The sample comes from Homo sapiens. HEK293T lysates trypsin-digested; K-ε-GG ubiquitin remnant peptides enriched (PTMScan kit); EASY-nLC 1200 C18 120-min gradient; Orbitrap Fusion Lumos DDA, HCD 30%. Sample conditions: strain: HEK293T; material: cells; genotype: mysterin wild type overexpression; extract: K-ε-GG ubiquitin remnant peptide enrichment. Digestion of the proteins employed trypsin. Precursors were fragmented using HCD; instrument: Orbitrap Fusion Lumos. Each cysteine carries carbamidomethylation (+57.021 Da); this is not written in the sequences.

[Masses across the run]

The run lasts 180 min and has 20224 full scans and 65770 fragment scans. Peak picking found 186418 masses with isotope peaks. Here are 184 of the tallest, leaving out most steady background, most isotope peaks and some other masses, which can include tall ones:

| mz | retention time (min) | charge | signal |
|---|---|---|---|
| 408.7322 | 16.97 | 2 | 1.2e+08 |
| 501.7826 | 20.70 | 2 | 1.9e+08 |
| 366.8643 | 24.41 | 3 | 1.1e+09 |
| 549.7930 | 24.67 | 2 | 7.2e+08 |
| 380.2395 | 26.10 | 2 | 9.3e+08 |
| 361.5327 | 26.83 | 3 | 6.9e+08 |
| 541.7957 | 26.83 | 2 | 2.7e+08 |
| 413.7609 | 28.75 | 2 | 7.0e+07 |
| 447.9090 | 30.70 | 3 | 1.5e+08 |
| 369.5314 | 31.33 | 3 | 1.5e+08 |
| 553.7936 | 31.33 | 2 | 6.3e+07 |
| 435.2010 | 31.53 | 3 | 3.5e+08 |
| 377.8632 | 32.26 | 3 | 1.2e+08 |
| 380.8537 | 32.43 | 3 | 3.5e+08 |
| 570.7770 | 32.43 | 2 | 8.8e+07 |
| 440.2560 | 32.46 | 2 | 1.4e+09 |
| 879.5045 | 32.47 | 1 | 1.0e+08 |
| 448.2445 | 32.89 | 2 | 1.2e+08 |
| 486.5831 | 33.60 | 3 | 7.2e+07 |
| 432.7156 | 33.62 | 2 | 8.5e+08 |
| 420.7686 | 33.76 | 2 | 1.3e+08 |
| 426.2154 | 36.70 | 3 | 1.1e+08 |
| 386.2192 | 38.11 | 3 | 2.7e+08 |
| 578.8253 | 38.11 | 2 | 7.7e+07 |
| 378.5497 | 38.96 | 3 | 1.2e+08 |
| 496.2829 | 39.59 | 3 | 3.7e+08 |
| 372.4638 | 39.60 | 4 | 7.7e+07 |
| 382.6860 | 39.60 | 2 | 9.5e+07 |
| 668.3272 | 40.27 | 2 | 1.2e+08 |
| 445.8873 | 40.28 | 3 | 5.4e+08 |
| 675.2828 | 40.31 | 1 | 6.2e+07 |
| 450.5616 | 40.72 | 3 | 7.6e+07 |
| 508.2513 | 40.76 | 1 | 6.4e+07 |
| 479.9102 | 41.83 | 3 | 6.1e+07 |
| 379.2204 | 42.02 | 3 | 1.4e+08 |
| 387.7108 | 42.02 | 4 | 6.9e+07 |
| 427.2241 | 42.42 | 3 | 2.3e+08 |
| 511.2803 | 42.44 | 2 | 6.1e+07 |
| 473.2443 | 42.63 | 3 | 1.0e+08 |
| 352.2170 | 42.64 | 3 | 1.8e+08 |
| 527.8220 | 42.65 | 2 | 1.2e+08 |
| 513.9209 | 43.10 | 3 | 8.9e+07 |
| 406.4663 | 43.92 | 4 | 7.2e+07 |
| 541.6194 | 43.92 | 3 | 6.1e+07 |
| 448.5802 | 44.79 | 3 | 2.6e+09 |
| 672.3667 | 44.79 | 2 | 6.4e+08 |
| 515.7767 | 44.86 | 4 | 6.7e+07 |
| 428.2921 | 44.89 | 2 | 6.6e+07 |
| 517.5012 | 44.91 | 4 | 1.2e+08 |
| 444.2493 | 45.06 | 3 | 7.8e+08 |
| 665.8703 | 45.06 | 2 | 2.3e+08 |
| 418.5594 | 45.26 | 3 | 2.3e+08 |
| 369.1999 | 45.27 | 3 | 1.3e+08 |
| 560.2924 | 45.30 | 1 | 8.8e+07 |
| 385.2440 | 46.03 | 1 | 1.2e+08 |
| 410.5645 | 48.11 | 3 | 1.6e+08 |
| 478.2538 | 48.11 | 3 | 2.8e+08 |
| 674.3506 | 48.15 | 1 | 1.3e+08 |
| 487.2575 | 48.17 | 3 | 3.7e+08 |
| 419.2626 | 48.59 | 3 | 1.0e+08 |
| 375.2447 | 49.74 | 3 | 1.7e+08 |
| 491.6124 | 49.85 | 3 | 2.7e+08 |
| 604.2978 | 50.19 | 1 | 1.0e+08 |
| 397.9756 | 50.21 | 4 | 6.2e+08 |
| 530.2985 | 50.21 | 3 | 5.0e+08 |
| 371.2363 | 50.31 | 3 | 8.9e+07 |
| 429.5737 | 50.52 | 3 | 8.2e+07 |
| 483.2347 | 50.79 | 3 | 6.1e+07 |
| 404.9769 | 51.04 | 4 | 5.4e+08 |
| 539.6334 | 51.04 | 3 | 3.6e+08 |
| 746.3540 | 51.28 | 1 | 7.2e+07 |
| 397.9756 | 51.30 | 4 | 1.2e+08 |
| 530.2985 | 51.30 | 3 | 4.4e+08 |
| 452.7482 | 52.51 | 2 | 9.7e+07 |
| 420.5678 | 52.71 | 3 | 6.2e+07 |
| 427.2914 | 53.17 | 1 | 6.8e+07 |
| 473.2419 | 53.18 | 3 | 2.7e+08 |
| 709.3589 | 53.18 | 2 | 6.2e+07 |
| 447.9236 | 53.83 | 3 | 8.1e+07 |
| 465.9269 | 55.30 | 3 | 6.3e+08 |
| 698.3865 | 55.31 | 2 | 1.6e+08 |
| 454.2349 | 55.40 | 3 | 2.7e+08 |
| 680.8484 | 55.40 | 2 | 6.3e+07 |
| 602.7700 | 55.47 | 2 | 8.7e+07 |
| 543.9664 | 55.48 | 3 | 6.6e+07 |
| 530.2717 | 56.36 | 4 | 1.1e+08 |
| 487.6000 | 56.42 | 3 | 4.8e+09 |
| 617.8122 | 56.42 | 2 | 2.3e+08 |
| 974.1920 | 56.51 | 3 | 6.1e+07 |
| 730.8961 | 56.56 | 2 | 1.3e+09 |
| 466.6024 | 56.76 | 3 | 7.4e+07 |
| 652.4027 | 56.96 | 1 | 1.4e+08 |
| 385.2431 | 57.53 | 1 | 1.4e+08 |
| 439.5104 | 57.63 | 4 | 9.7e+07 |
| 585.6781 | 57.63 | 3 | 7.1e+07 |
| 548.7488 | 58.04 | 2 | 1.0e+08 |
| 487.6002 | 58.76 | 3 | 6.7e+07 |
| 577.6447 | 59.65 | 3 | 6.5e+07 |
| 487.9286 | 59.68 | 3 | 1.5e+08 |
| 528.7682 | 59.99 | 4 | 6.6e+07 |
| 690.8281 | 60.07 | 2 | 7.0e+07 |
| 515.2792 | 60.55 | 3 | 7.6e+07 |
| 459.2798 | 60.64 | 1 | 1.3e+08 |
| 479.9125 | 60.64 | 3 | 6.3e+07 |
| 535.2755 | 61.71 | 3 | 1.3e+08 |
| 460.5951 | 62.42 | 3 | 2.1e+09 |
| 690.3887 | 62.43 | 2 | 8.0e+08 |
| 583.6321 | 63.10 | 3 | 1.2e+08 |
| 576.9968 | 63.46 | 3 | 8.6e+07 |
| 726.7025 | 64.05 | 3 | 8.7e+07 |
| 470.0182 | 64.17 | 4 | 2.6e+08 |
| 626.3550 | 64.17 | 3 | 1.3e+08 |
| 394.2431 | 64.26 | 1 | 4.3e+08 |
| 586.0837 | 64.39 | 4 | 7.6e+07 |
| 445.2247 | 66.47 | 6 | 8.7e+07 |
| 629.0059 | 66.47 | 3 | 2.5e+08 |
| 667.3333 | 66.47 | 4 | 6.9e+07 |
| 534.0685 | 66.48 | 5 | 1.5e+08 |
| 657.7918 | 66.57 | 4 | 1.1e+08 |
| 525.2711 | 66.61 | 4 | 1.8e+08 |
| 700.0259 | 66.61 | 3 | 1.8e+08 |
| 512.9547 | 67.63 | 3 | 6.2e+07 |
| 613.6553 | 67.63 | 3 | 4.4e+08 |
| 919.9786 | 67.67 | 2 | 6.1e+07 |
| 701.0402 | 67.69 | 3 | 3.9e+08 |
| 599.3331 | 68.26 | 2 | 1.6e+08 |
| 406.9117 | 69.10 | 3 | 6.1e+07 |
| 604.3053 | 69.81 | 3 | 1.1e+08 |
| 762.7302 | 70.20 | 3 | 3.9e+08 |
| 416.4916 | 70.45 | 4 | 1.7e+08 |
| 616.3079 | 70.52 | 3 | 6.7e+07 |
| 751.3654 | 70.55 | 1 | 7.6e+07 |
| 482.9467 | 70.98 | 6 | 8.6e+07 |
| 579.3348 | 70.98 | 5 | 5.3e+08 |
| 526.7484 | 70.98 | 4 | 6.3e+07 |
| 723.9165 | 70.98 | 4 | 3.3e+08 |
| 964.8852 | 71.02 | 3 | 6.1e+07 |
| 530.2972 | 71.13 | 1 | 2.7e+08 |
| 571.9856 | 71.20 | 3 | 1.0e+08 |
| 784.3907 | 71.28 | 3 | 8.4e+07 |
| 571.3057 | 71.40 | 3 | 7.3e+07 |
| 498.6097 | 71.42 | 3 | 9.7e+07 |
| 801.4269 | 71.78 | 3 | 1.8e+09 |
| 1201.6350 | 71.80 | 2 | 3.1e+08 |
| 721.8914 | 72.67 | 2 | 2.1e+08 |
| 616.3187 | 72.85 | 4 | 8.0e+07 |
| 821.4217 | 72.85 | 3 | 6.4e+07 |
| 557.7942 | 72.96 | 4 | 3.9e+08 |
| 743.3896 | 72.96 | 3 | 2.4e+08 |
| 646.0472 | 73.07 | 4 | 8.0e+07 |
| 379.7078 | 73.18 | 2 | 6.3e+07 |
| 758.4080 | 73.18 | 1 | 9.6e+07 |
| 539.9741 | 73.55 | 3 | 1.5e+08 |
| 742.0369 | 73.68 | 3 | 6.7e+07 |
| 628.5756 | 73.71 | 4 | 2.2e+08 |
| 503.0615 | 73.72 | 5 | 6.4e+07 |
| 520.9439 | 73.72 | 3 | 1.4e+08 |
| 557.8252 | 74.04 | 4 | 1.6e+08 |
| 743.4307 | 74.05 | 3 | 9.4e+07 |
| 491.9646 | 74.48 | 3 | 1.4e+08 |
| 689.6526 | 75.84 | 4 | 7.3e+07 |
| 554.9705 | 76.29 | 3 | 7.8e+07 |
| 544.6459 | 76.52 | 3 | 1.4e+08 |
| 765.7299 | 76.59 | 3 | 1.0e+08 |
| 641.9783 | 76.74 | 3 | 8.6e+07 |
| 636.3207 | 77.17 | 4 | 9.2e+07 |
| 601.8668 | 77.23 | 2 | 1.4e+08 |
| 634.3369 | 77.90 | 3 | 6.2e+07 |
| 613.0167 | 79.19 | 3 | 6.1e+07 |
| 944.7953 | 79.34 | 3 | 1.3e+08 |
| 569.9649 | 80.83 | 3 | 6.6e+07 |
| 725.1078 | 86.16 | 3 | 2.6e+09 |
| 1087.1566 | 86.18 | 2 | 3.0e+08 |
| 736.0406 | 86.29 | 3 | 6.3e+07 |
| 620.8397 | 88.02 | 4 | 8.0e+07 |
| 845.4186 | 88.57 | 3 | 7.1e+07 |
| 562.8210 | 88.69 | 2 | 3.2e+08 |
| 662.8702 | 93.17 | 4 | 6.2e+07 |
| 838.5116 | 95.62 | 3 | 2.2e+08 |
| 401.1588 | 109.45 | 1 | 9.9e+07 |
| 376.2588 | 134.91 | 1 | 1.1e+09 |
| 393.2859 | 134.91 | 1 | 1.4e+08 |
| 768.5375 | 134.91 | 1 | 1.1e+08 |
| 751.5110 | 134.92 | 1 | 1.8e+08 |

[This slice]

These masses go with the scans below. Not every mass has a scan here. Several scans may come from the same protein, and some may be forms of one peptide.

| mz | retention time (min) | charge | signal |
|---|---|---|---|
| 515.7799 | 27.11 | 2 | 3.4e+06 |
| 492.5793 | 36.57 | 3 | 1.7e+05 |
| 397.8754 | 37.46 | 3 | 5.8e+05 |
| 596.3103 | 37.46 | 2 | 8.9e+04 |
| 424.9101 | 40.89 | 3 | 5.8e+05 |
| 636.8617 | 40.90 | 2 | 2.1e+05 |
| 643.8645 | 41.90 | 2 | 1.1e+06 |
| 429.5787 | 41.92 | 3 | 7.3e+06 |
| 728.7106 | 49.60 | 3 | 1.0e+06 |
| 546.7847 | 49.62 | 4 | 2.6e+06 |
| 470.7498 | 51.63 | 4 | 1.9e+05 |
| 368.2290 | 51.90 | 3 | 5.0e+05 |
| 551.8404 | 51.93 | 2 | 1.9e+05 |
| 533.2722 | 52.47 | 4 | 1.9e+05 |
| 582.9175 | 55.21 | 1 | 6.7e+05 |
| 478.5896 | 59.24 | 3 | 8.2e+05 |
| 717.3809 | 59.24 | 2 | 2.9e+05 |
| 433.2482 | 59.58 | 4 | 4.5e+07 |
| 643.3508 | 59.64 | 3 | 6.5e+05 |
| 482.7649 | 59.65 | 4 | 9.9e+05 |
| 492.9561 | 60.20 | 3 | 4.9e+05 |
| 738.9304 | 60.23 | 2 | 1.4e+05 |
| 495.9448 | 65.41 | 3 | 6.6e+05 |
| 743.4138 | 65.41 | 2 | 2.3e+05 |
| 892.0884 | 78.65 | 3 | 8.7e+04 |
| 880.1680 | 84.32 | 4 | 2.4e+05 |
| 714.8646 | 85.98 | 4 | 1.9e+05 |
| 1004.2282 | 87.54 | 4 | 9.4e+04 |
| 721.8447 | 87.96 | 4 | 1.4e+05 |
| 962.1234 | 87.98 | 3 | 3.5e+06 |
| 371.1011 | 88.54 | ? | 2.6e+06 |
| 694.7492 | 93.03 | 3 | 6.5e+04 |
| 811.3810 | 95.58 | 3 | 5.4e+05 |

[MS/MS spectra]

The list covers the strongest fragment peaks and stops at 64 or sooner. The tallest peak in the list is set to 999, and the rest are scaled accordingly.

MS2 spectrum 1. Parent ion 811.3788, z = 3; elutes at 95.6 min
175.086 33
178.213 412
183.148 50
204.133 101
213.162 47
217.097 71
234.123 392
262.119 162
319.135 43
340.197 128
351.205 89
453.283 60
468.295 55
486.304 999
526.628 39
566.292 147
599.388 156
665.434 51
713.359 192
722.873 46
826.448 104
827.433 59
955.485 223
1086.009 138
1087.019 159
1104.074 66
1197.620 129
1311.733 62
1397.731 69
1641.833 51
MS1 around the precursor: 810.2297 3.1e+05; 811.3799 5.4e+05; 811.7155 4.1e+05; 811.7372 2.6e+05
Identified fragments: 204.133 y(2), 234.123 a(2), 262.119 b(2), 319.135 b(3), 351.205 y(3), 566.292 y(5), 713.359 y(6), 826.448 y(7), 955.485 y(8), 1086.009 y(18)^2, 1197.620 y(9), 1397.731 y(11), 1641.833 y(13)
Candidates:
#1 NFGEEVDDESLK[+114.0429]ELFSQFGK, confident
Protein: Polyadenylate-binding protein 4 (PABPC4, Q13310)

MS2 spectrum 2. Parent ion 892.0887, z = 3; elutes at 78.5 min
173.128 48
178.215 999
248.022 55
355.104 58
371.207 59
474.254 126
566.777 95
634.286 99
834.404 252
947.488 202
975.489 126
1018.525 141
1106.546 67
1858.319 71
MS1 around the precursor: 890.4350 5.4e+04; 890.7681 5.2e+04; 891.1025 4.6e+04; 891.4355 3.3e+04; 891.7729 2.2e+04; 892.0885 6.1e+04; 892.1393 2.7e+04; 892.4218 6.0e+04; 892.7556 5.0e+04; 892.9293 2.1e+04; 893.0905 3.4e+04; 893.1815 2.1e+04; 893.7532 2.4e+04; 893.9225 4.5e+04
Identified fragments: 371.207 b(3), 474.254 y(4), 634.286 y(5), 834.404 y(7), 947.488 y(8), 975.489 b(8), 1018.525 y(9)
Candidates:
#1 AGK[+114.0429]YEQAIQCYTEAISLCPTEK, fairly confident
Protein: Mitochondrial import receptor subunit TOM70 (TOMM70, O94826)

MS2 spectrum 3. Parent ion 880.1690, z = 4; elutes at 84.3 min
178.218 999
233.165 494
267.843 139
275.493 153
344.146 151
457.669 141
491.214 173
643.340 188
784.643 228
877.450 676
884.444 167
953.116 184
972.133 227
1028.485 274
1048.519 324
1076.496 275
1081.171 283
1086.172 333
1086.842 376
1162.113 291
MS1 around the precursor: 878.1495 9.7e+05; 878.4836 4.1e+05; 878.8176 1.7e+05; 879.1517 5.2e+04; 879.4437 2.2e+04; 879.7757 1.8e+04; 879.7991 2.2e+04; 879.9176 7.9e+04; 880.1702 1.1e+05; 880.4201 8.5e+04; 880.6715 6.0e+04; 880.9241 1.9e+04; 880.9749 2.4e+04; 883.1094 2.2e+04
Identified fragments: none
Candidates: no reliable match

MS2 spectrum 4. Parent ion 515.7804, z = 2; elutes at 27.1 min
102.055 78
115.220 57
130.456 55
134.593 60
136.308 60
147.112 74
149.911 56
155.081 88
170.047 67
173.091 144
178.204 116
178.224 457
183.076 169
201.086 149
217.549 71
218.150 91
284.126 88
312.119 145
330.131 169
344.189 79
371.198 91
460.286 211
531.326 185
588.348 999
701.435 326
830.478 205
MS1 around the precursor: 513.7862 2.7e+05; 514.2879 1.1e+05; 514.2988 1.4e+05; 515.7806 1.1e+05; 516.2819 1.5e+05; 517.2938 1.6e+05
Identified fragments: 102.055 a(1), 147.112 y(1), 173.091 a(2), 183.076 b(2)-H2O, 201.086 b(2), 218.150 y(2), 312.119 b(3)-H2O, 330.131 b(3), 460.286 y(3), 531.326 y(4), 588.348 y(5), 701.435 y(6), 830.478 y(7)
Candidates:
#1 EAELGAK[+114.0429]AK, fairly confident
Protein: Polyadenylate-binding protein 4 (PABPC4, Q13310)

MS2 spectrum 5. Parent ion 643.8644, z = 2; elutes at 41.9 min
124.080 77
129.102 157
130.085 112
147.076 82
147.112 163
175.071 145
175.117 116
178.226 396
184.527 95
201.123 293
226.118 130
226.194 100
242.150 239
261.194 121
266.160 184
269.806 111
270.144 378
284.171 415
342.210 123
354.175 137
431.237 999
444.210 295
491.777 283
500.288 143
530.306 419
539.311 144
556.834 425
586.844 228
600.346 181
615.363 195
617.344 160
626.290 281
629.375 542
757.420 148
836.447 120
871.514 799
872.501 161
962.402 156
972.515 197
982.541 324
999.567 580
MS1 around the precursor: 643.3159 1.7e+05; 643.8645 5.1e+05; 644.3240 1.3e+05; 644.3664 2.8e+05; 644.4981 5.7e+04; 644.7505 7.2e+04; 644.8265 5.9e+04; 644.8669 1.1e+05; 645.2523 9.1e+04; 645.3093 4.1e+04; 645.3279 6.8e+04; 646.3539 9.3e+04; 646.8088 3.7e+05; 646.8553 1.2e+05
Identified fragments: 129.102 y(1)-H2O, 130.085 y(1)-NH3, 147.076 a(2), 147.112 y(1), 175.071 b(2), 201.123 SI internal, 242.150 IQ internal, 266.160 y(2)-H2O, 270.144 b(3)-H2O, 284.171 y(2), 342.210 K[+114.0429]V internal, 431.237 y(3), 491.777 y(7)-NH3^2, 500.288 y(7)^2, 530.306 y(4), 556.834 y(8)^2, 600.346 y(9)^2, 629.375 y(5), 757.420 b(6), 871.514 y(6), 982.541 y(7)-NH3, 999.567 y(7)
Candidates:
#1 SSIQK[+114.0429]VVFHK, confident
Protein: Ras-related GTP-binding protein C (RRAGC, Q9HB90) (or a close relative)

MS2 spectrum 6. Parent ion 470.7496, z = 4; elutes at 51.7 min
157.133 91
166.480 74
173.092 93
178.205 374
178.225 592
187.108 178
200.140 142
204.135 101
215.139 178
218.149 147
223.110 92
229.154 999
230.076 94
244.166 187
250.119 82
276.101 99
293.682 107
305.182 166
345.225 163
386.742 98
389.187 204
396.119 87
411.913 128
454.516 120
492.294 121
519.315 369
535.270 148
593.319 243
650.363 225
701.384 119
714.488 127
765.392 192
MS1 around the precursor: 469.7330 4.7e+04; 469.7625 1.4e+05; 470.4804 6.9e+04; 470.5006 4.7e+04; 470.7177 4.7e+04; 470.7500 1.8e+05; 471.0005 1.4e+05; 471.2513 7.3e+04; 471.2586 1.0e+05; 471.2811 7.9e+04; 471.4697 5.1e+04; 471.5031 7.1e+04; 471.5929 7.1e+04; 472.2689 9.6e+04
Identified fragments: 650.363 y(4), 701.384 b(6), 765.392 y(5)
Candidates:
#1 KKDEISVDSLDFNK[+114.0429]K, tentative
#2 KKDEISVDSLDFNKK[+114.0429], doubtful
Protein: Serine/threonine-protein phosphatase 2A 55 kDa regulatory subunit B alpha isoform (PPP2R2A, P63151), if the peptide is right

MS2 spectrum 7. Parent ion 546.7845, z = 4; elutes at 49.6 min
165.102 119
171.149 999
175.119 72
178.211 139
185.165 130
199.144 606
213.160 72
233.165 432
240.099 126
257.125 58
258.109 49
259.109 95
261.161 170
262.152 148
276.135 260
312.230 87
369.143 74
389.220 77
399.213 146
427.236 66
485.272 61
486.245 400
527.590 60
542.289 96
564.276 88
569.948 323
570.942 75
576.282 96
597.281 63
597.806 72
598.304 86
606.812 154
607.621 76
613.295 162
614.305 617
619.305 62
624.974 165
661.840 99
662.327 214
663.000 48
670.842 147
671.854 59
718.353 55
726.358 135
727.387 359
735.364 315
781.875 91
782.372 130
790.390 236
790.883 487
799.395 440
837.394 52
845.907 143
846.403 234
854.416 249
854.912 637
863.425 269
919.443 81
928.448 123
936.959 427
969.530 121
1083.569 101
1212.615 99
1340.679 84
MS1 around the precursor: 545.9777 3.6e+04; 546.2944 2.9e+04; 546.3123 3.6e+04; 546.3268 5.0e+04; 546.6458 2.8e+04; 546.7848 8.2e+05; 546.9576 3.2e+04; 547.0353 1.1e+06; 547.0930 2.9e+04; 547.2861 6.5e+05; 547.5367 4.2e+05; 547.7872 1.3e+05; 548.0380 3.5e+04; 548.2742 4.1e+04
Identified fragments: 171.149 a(2), 175.119 y(1), 185.165 VI-CO internal, 199.144 b(2), 213.160 VI internal, 233.165 IF-CO internal, 240.099 QE-H2O internal, 257.125 QQ internal, 258.109 QE internal, 261.161 IF internal, 262.152 y(2), 276.135 FQ internal, 312.230 b(3), 389.220 IFQ internal, 399.213 y(3), 485.272 y(7)^2, 486.245 y(4), 542.289 y(8)^2, 597.281 y(5)-NH3, 597.806 y(9)-H2O^2, 598.304 y(9)-NH3^2, 606.812 y(9)^2, 614.305 y(5), 624.974 y(14)^3, 661.840 y(10)-H2O^2, 662.327 y(10)-NH3^2, 670.842 y(10)^2, 726.358 y(11)-H2O^2, 727.387 y(6), 735.364 y(11)^2, 790.390 y(12)-H2O^2, 790.883 y(12)-NH3^2, 799.395 y(12)^2, 854.416 y(13)-H2O^2, 854.912 y(13)-NH3^2, 863.425 y(13)^2, 928.448 y(14)-NH3^2, 936.959 y(14)^2, 969.530 y(7), 1083.569 y(8), 1212.615 y(9), 1340.679 y(10)
Candidates:
#1 VVIFQQEQENK[+114.0429]IQSHSR, confident
Protein: Serine/threonine-protein phosphatase 2A 55 kDa regulatory subunit B alpha isoform (PPP2R2A, P63151)

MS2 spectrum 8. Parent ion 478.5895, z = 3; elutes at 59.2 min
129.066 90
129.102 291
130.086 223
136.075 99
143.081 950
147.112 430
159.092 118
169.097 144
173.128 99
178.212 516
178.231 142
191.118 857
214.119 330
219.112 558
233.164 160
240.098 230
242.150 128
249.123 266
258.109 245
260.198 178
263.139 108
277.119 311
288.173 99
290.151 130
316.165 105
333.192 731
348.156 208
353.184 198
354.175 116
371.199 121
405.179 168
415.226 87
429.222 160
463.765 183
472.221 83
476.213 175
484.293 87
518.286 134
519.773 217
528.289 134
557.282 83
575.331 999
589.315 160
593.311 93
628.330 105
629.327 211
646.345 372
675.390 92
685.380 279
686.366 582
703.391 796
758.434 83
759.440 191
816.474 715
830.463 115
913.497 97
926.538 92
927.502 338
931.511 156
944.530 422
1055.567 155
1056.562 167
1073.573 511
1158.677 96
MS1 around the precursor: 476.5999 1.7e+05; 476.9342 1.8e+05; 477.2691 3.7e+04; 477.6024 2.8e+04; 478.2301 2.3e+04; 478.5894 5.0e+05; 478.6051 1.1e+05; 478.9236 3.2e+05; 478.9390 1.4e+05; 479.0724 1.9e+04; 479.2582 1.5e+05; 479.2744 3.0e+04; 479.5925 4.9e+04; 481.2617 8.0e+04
Identified fragments: 129.102 y(1)-H2O, 130.086 y(1)-NH3, 143.081 b(2), 147.112 y(1), 159.092 immonium W, 191.118 AF-CO internal, 214.119 b(3), 219.112 AF internal, 240.098 EQ-H2O internal, 242.150 QL internal, 249.123 FE-CO internal, 258.109 EQ internal, 277.119 FE internal, 288.173 y(3)^2, 290.151 AAF internal, 316.165 y(2)-NH3, 333.192 y(2), 348.156 AFE internal, 405.179 FEQ internal, 429.222 K[+114.0429]W internal, 472.221 b(5)-H2O, 476.213 AFEQ internal, 528.289 y(7)-H2O^2, 557.282 QK[+114.0429]W internal, 575.331 y(3), 646.345 y(9)^2, 685.380 y(4)-H2O, 686.366 y(4)-NH3, 703.391 y(4), 816.474 y(5), 927.502 y(6)-NH3, 944.530 y(6), 1055.567 y(7)-H2O, 1056.562 y(7)-H2O isotope, 1073.573 y(7)
Candidates:
#1 AAAFEQLQK[+114.0429]WK, confident
Protein: Mitochondrial import receptor subunit TOM70 (TOMM70, O94826)

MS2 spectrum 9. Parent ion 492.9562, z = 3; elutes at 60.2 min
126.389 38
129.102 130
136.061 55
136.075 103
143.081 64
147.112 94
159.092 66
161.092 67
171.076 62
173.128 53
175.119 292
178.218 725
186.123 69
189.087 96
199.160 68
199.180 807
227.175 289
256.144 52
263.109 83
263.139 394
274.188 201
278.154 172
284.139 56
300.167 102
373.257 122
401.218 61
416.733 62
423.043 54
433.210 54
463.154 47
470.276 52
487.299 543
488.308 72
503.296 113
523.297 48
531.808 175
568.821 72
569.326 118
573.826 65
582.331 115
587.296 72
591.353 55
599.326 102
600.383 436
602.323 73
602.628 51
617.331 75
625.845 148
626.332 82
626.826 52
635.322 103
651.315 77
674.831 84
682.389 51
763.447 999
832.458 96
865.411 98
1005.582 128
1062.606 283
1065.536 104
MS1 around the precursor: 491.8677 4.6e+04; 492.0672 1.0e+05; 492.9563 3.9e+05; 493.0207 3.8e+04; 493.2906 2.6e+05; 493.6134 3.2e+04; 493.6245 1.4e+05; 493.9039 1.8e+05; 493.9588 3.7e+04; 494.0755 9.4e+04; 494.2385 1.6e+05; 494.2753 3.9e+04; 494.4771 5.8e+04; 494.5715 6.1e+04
Identified fragments: 136.075 immonium Y, 161.092 ST-CO internal, 171.076 ST-H2O internal, 175.119 y(1), 189.087 ST internal, 199.180 a(2), 227.175 b(2), 274.188 y(2), 300.167 GK[+114.0429] internal, 373.257 y(3), 401.218 TGK[+114.0429] internal, 470.276 y(4)-NH3, 487.299 y(4), 503.296 y(7)^2, 523.297 y(8)-NH3^2, 531.808 y(8)^2, 582.331 y(9)^2, 600.383 y(5), 617.331 y(10)-NH3^2, 625.845 y(10)^2, 682.389 y(11)^2, 763.447 y(6), 1005.582 y(7), 1062.606 y(8)
Candidates:
#1 ILSTGK[+114.0429]YLNVVR, confident
Protein: Gamma-tubulin complex component 2 (TUBGCP2, Q9BSJ2)

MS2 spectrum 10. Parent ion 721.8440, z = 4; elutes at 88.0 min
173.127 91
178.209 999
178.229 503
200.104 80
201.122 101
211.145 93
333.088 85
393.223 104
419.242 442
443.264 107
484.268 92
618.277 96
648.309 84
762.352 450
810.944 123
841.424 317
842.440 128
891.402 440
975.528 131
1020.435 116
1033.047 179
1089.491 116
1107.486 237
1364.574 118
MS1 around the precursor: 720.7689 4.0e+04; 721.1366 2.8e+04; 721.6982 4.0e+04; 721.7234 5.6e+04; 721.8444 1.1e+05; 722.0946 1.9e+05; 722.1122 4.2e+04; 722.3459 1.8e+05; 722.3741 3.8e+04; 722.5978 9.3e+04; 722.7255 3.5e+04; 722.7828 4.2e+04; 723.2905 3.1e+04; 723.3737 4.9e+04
Identified fragments: 173.127 a(2), 200.104 AQ internal, 201.122 b(2), 211.145 PL internal, 419.242 y(3), 443.264 b(3), 618.277 y(11)^2, 648.309 y(5), 762.352 y(7), 891.402 y(8), 1020.435 y(9), 1107.486 y(10), 1364.574 y(12)
Candidates:
#1 SLK[+114.0429]CPLLTAQFFEQSEEGGNDPFR, fairly confident
Protein: Glomulin (GLMN, Q92990)

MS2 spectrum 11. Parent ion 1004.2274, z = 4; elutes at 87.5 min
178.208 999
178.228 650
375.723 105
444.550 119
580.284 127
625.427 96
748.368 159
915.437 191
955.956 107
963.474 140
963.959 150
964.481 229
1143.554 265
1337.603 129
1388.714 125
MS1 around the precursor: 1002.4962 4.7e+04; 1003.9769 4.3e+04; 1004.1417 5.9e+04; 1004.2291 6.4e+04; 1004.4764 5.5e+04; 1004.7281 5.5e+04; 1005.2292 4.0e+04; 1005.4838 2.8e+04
Identified fragments: 580.284 y(4), 748.368 b(7), 915.437 y(7), 963.474 y(15)^2, 963.959 b(17)^2, 1143.554 y(9)
Candidates:
#1 AGKYEQAIQCYTEAISLCPTEK[+114.0429]NVDLSTFYQNR at M+2, tentative
Protein: Mitochondrial import receptor subunit TOM70 (TOMM70, O94826), if the peptide is right

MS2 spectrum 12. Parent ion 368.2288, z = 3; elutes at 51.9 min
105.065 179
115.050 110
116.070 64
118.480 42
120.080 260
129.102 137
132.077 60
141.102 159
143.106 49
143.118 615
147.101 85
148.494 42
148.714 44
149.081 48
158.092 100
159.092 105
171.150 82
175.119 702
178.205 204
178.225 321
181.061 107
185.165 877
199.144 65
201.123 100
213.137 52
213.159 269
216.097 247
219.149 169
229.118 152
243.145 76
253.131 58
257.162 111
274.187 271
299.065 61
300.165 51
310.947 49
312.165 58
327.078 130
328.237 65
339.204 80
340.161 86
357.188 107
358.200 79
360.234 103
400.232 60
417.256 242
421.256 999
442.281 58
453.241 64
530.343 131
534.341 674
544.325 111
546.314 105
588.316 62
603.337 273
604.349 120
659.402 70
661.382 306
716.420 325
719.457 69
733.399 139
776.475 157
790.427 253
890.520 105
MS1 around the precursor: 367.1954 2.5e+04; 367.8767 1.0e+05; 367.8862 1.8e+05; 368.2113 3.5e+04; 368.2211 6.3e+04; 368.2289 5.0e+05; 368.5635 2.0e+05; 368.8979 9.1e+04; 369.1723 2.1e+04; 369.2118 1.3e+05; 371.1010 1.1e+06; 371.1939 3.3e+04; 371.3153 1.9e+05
Identified fragments: 120.080 immonium F, 158.092 y(1)-NH3, 175.119 y(1), 185.165 a(2), 213.159 b(2), 257.162 y(2)-NH3, 274.187 y(2), 357.188 NK[+114.0429] internal, 421.256 y(3), 534.341 y(4), 776.475 y(5), 890.520 y(6)
Candidates:
#1 VLNK[+114.0429]IFVR, confident
Protein: Paraneoplastic antigen-like protein 8A (PNMA8A, Q86V59)

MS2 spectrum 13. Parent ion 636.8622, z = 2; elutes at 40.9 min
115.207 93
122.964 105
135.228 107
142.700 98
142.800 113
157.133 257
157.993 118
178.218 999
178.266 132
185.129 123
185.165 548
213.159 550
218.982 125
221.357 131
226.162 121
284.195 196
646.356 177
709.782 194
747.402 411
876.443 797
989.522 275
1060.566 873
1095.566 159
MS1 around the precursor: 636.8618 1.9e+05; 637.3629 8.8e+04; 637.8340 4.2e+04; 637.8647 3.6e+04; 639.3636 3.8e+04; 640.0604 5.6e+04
Identified fragments: 157.133 LA-CO internal, 185.129 LA internal, 185.165 a(2), 213.159 b(2), 284.195 b(3), 646.356 y(4), 747.402 y(5), 876.443 y(6), 989.522 y(7), 1060.566 y(8)
Candidates:
#1 VLAIETK[+114.0429]QEK, fairly confident
#2 VLAIETKQEK[+114.0429], doubtful
Protein: Gamma-tubulin complex component 2 (TUBGCP2, Q9BSJ2)

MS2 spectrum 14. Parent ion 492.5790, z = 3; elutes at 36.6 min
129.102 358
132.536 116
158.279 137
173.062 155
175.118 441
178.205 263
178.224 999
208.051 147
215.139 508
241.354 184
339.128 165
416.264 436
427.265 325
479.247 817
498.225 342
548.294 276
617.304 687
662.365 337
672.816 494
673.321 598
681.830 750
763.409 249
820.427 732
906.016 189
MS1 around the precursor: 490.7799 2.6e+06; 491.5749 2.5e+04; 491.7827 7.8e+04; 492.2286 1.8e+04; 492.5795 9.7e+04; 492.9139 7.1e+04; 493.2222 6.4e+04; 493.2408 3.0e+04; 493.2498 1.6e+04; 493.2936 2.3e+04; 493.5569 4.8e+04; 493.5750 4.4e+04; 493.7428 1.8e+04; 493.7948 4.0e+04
Identified fragments: 175.118 y(1), 215.139 a(2), 479.247 y(8)^2, 617.304 y(10)^2, 662.365 y(5), 672.816 y(11)-H2O^2, 673.321 y(11)-NH3^2, 681.830 y(11)^2, 763.409 y(6), 820.427 y(7)
Candidates:
#1 IEFEHGTTSGK[+114.0429]R, confident
Protein: Fas apoptotic inhibitory molecule 1 (FAIM, Q9NVQ4)

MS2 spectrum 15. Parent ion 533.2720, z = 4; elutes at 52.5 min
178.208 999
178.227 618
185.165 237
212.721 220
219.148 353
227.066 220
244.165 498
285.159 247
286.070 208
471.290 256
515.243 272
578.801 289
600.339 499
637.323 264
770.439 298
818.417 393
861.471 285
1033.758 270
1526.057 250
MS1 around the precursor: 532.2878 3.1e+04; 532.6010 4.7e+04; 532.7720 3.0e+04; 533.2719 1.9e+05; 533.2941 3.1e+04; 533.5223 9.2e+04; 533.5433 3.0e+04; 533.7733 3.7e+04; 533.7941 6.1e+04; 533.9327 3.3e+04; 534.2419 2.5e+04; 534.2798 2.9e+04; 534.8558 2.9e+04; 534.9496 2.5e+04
Identified fragments: 244.165 y(2), 471.290 y(4), 600.339 y(5), 637.323 y(10)^2, 770.439 y(7)
Candidates:
#1 WKEVAQDCTK[+114.0429]AVELNPK, tentative
#2 WK[+114.0429]EVAQDCTKAVELNPK, doubtful
Protein: Mitochondrial import receptor subunit TOM70 (TOMM70, O94826)

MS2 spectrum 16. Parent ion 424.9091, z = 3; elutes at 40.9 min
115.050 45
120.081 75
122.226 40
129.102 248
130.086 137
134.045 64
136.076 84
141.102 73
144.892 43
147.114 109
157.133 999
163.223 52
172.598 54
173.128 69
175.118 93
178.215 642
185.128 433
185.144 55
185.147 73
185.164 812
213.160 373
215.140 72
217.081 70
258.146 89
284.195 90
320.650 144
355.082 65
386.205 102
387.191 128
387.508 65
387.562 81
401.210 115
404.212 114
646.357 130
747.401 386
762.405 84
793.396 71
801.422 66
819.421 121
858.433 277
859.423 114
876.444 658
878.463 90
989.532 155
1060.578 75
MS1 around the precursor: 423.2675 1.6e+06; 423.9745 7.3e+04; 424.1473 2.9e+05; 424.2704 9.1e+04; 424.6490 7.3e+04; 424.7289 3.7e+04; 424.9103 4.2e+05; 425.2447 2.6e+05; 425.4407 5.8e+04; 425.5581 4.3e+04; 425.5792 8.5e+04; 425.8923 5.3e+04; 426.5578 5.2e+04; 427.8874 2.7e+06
Same neutral mass as scan 13, in a different charge state and at about the same time. Recurring here: scan 13's b(2), b(3), y(4), y(5), y(6), y(7) and y(8).
Identified fragments: 129.102 y(1)-H2O, 130.086 y(1)-NH3, 147.114 y(1), 157.133 LA-CO internal, 185.128 LA internal, 185.164 a(2), 213.160 b(2), 258.146 y(2)-H2O, 284.195 b(3), 386.205 y(3)-H2O, 387.191 y(3)-NH3, 404.212 y(3), 646.357 y(4), 747.401 y(5), 858.433 y(6)-H2O, 859.423 y(6)-NH3, 876.444 y(6), 989.532 y(7), 1060.578 y(8)
Candidates:
#1 VLAIETK[+114.0429]QEK, confident
Protein: Gamma-tubulin complex component 2 (TUBGCP2, Q9BSJ2)

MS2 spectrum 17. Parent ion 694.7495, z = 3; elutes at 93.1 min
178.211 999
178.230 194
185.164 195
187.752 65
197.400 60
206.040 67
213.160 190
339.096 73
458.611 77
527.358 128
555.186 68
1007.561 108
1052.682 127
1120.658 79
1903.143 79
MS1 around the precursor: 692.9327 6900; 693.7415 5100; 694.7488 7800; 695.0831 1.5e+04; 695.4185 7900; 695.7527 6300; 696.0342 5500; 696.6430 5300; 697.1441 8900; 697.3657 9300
Identified fragments: 185.164 a(2), 213.160 b(2), 527.358 y(5), 1052.682 y(9)
Candidates:
#1 VLLVGADNFTLLGK[+114.0429]PLLGK, tentative
Protein: Large ribosomal subunit protein bL21m (MRPL21, Q7Z2W9), if the peptide is right

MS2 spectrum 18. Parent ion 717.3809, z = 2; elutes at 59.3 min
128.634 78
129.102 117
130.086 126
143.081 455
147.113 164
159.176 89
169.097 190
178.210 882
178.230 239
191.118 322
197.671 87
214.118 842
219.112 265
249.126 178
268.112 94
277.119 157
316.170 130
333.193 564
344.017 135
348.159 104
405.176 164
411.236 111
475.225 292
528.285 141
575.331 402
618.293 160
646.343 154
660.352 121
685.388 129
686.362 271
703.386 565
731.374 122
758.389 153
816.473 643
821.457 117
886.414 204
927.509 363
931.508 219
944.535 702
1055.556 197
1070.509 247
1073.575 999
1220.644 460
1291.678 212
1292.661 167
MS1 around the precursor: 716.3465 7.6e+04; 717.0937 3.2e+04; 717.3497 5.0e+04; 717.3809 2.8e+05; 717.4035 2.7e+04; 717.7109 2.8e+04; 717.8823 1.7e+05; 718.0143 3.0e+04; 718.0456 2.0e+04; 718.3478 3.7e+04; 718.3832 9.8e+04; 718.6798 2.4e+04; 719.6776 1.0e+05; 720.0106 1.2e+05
Same neutral mass as scan 8, in a different charge state and at about the same time. Recurring here: that scan's y(1), y(2), y(3), y(4), y(5), y(6), y(7) and y(9)^2.
Identified fragments: 129.102 y(1)-H2O, 130.086 y(1)-NH3, 143.081 b(2), 147.113 y(1), 191.118 AF-CO internal, 214.118 b(3), 219.112 AF internal, 249.126 FE-CO internal, 277.119 FE internal, 316.170 y(2)-NH3, 333.193 y(2), 405.176 FEQ internal, 528.285 y(7)-H2O^2, 575.331 y(3), 618.293 b(6), 646.343 y(9)^2, 686.362 y(4)-NH3, 703.386 y(4), 731.374 b(7), 816.473 y(5), 927.509 y(6)-NH3, 944.535 y(6), 1055.556 y(7)-H2O, 1073.575 y(7), 1220.644 y(8), 1291.678 y(9)
Candidates:
#1 AAAFEQLQK[+114.0429]WK, confident
Protein: Mitochondrial import receptor subunit TOM70 (TOMM70, O94826)

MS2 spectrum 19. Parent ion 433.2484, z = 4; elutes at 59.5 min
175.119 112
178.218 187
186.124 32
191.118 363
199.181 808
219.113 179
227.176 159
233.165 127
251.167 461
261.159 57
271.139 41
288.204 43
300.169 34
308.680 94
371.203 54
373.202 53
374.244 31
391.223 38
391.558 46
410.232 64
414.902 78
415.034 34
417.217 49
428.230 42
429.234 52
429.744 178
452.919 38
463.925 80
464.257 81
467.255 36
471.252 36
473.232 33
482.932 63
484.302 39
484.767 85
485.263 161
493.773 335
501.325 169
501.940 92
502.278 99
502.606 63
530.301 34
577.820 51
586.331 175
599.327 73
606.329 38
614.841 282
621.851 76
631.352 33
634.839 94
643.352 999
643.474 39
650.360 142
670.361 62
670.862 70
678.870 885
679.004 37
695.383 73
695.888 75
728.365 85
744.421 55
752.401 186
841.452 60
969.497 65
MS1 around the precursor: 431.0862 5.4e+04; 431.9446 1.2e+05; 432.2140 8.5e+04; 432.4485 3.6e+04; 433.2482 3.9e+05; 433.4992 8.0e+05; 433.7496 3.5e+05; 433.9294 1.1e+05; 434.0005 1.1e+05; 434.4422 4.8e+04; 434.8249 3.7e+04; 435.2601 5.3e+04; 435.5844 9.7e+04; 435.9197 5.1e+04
Identified fragments: none
Candidates: none found

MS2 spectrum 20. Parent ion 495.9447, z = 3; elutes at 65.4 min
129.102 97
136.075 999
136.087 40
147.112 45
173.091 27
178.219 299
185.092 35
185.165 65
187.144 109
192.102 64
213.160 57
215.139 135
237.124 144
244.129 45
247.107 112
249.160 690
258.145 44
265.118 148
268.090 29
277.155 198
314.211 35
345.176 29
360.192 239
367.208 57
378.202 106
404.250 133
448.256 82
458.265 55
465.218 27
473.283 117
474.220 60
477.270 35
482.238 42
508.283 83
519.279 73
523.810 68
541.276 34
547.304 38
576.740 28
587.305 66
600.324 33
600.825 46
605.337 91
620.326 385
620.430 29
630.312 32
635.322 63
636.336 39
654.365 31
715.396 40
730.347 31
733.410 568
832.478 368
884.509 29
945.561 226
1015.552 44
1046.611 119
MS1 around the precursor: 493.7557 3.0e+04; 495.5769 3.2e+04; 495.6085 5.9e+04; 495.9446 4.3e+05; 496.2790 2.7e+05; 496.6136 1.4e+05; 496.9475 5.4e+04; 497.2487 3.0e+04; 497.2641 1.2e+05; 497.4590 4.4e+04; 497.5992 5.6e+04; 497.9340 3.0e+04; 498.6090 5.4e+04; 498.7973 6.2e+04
Identified fragments: 129.102 y(1)-H2O, 136.075 immonium Y, 147.112 y(1), 185.165 LV-CO internal, 187.144 TL-CO internal, 213.160 LV internal, 215.139 TL internal, 237.124 YT-CO internal, 244.129 DK internal, 247.107 YT-H2O internal, 249.160 a(2), 258.145 y(2)-H2O, 265.118 YT internal, 277.155 b(2), 345.176 TDK internal, 360.192 LYT-H2O internal, 367.208 y(6)^2, 378.202 LYT internal, 404.250 y(3), 473.283 y(8)^2, 474.220 TDKE internal, 477.270 YTLV internal, 519.279 y(4), 523.810 y(9)^2, 605.337 y(10)^2, 620.326 y(5), 636.336 b(5)-H2O, 715.396 y(6)-H2O, 733.410 y(6), 832.478 y(7), 945.561 y(8), 1046.611 y(9)
Candidates:
#1 YLYTLVITDKEK, confident
Protein: Large ribosomal subunit protein eL38 (RPL38, P63173)

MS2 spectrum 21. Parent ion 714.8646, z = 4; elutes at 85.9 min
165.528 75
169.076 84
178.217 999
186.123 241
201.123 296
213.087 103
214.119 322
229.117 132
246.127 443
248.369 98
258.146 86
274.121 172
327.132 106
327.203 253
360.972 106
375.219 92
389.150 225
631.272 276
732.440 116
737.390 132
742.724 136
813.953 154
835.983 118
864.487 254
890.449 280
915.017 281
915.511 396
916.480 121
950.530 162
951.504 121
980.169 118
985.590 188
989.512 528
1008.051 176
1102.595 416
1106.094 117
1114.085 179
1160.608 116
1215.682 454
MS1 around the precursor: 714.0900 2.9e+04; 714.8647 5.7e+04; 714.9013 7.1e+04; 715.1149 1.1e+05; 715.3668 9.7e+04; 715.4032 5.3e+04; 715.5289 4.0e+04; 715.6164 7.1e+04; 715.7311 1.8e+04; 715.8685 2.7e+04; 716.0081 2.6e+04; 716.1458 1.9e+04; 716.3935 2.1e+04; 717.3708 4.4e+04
Identified fragments: 246.127 a(2), 274.121 b(2), 327.132 PDN internal, 389.150 b(3), 631.272 b(5), 732.440 y(11)^2, 742.724 y(18)^3, 813.953 y(12)^2, 864.487 y(13)^2, 915.017 y(14)^2, 915.511 y(14)^2 isotope, 950.530 y(15)^2, 985.590 y(8)
Candidates:
#1 CIDLEPDNATTYVHK[+114.0429]GLLQLQWK, fairly confident
Protein: Mitochondrial import receptor subunit TOM70 (TOMM70, O94826)

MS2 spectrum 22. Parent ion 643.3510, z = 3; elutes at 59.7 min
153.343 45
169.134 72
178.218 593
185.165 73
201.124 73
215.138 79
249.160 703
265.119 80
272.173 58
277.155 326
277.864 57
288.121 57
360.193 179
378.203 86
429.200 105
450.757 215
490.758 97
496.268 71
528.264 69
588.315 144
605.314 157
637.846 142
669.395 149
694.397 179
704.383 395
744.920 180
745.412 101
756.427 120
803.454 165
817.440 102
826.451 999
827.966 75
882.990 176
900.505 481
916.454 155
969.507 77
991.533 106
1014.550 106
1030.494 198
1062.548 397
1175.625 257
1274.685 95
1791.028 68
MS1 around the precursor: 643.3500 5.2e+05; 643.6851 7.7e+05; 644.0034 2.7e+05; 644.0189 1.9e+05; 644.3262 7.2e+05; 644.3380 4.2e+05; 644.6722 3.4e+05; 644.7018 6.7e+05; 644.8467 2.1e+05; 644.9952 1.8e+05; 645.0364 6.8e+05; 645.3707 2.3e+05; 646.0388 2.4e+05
Relative to scan 20, this peptide measures about 442.22 Da heavier. The peaks in common include scan 20's b(2). Shifted by that mass, divided by the ion's charge: scan 20's y(5) to 1062.548 (y(8) here), y(6) to 1175.625 (y(9) here), y(6)^2 to 588.315 (y(9)^2 here), y(7) to 1274.685 (y(10) here), y(8)^2 to 694.397 (y(11)^2 here).
Identified fragments: 215.138 TL internal, 249.160 a(2), 265.119 YT internal, 277.155 b(2), 360.193 LYT-H2O internal, 378.203 LYT internal, 588.315 y(9)^2, 637.846 y(10)^2, 694.397 y(11)^2, 744.920 y(12)^2, 817.440 y(13)-H2O^2, 826.451 y(13)^2, 882.990 y(14)^2, 1062.548 y(8), 1175.625 y(9), 1274.685 y(10)
Candidates:
#1 YLYTLVITDKEKAEK[+114.0429], fairly confident
#2 YLYTLVITDKEK[+114.0429]AEK, doubtful
Protein: Large ribosomal subunit protein eL38 (RPL38, P63173)

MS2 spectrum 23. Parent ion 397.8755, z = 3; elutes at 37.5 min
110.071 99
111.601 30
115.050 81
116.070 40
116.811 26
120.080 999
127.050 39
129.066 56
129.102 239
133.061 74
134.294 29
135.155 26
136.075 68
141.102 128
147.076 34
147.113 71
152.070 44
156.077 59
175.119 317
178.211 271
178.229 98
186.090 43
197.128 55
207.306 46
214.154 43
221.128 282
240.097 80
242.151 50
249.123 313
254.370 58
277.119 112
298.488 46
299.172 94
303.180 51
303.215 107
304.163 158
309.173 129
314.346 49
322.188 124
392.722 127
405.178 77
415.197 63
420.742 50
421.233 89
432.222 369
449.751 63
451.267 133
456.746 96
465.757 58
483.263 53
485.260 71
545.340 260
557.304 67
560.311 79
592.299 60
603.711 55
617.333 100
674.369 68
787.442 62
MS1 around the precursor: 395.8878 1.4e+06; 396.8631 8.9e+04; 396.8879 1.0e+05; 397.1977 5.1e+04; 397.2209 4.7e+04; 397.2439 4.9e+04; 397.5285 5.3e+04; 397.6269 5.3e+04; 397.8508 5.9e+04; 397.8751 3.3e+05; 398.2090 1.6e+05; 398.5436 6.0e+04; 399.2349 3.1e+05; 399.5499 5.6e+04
Identified fragments: 120.080 immonium F, 175.119 y(1), 249.123 a(2), 277.119 b(2), 304.163 y(2), 405.178 b(3), 415.197 y(3)-NH3, 432.222 y(3), 787.442 y(5)
Candidates:
#1 FEQLK[+114.0429]QER, confident
Protein: Polyadenylate-binding protein 4 (PABPC4, Q13310)

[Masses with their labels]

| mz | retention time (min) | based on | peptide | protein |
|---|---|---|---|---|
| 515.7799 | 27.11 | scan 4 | EAELGAK[+114.0429]AK | PABPC4 |
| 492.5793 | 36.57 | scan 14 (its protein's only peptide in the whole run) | IEFEHGTTSGK[+114.0429]R | FAIM (rests on one peptide) |
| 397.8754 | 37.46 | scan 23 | FEQLK[+114.0429]QER | PABPC4 |
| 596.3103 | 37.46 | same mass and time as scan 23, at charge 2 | FEQLK[+114.0429]QER | PABPC4 |
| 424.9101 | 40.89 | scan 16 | VLAIETK[+114.0429]QEK | TUBGCP2 |
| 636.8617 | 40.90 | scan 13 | VLAIETK[+114.0429]QEK (site uncertain) | TUBGCP2 |
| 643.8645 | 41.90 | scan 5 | SSIQK[+114.0429]VVFHK | RRAGC (or a close relative) |
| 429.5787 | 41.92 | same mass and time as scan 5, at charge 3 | SSIQK[+114.0429]VVFHK | RRAGC (or a close relative) |
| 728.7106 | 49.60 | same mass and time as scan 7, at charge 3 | VVIFQQEQENK[+114.0429]IQSHSR | PPP2R2A |
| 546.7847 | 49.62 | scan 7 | VVIFQQEQENK[+114.0429]IQSHSR | PPP2R2A |
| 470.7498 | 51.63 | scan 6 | KKDEISVDSLDFNK[+114.0429]K (uncertain) | PPP2R2A, if the peptide is right |
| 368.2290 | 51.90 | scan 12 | VLNK[+114.0429]IFVR | PNMA8A |
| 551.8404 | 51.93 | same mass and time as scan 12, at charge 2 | VLNK[+114.0429]IFVR | PNMA8A |
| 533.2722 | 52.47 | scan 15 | WKEVAQDCTK[+114.0429]AVELNPK (site uncertain) | TOMM70 |
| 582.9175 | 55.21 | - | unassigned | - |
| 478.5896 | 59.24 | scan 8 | AAAFEQLQK[+114.0429]WK | TOMM70 |
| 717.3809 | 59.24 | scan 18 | AAAFEQLQK[+114.0429]WK | TOMM70 |
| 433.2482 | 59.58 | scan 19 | unassigned | - |
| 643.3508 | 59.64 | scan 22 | YLYTLVITDKEKAEK[+114.0429] (site uncertain) | RPL38 |
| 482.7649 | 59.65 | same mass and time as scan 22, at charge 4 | YLYTLVITDKEKAEK[+114.0429] (site uncertain) | RPL38 |
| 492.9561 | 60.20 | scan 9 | ILSTGK[+114.0429]YLNVVR | TUBGCP2 |
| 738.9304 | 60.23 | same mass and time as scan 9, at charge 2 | ILSTGK[+114.0429]YLNVVR | TUBGCP2 |
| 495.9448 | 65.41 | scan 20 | YLYTLVITDKEK | RPL38 |
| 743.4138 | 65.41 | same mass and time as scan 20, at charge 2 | YLYTLVITDKEK | RPL38 |
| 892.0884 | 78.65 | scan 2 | AGK[+114.0429]YEQAIQCYTEAISLCPTEK | TOMM70 |
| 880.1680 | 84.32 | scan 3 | unassigned | - |
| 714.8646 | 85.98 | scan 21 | CIDLEPDNATTYVHK[+114.0429]GLLQLQWK | TOMM70 |
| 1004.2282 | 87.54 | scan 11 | AGKYEQAIQCYTEAISLCPTEK[+114.0429]NVDLSTFYQNR at M+2 (uncertain) | TOMM70, if the peptide is right |
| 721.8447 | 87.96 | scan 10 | SLK[+114.0429]CPLLTAQFFEQSEEGGNDPFR | GLMN |
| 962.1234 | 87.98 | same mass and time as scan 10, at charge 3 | SLK[+114.0429]CPLLTAQFFEQSEEGGNDPFR | GLMN |
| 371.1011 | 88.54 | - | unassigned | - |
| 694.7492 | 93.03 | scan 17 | VLLVGADNFTLLGK[+114.0429]PLLGK (uncertain) | MRPL21, if the peptide is right |
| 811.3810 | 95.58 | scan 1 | NFGEEVDDESLK[+114.0429]ELFSQFGK | PABPC4 |

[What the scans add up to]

- Scans 1, 4 and 23: 3 peptides of Polyadenylate-binding protein 4 (PABPC4, Q13310). These scans cover residues 180-188, 197-216 and 280-287 of its 644 residues.
- Scans 2, 8, 15, 18 and 21: 4 peptides of Mitochondrial import receptor subunit TOM70 (TOMM70, O94826). These scans cover residues 127-148, 160-185 and 502-524 of its 608 residues. Scan 11 may belong here too.
- Scans 9, 13 and 16: 2 peptides of Gamma-tubulin complex component 2 (TUBGCP2, Q9BSJ2). These scans cover residues 450-461 and 589-598 of its 902 residues.
- Scans 20 and 22: 2 peptides of Large ribosomal subunit protein eL38 (RPL38, P63173). These scans cover residues 41-55 of its 70 residues.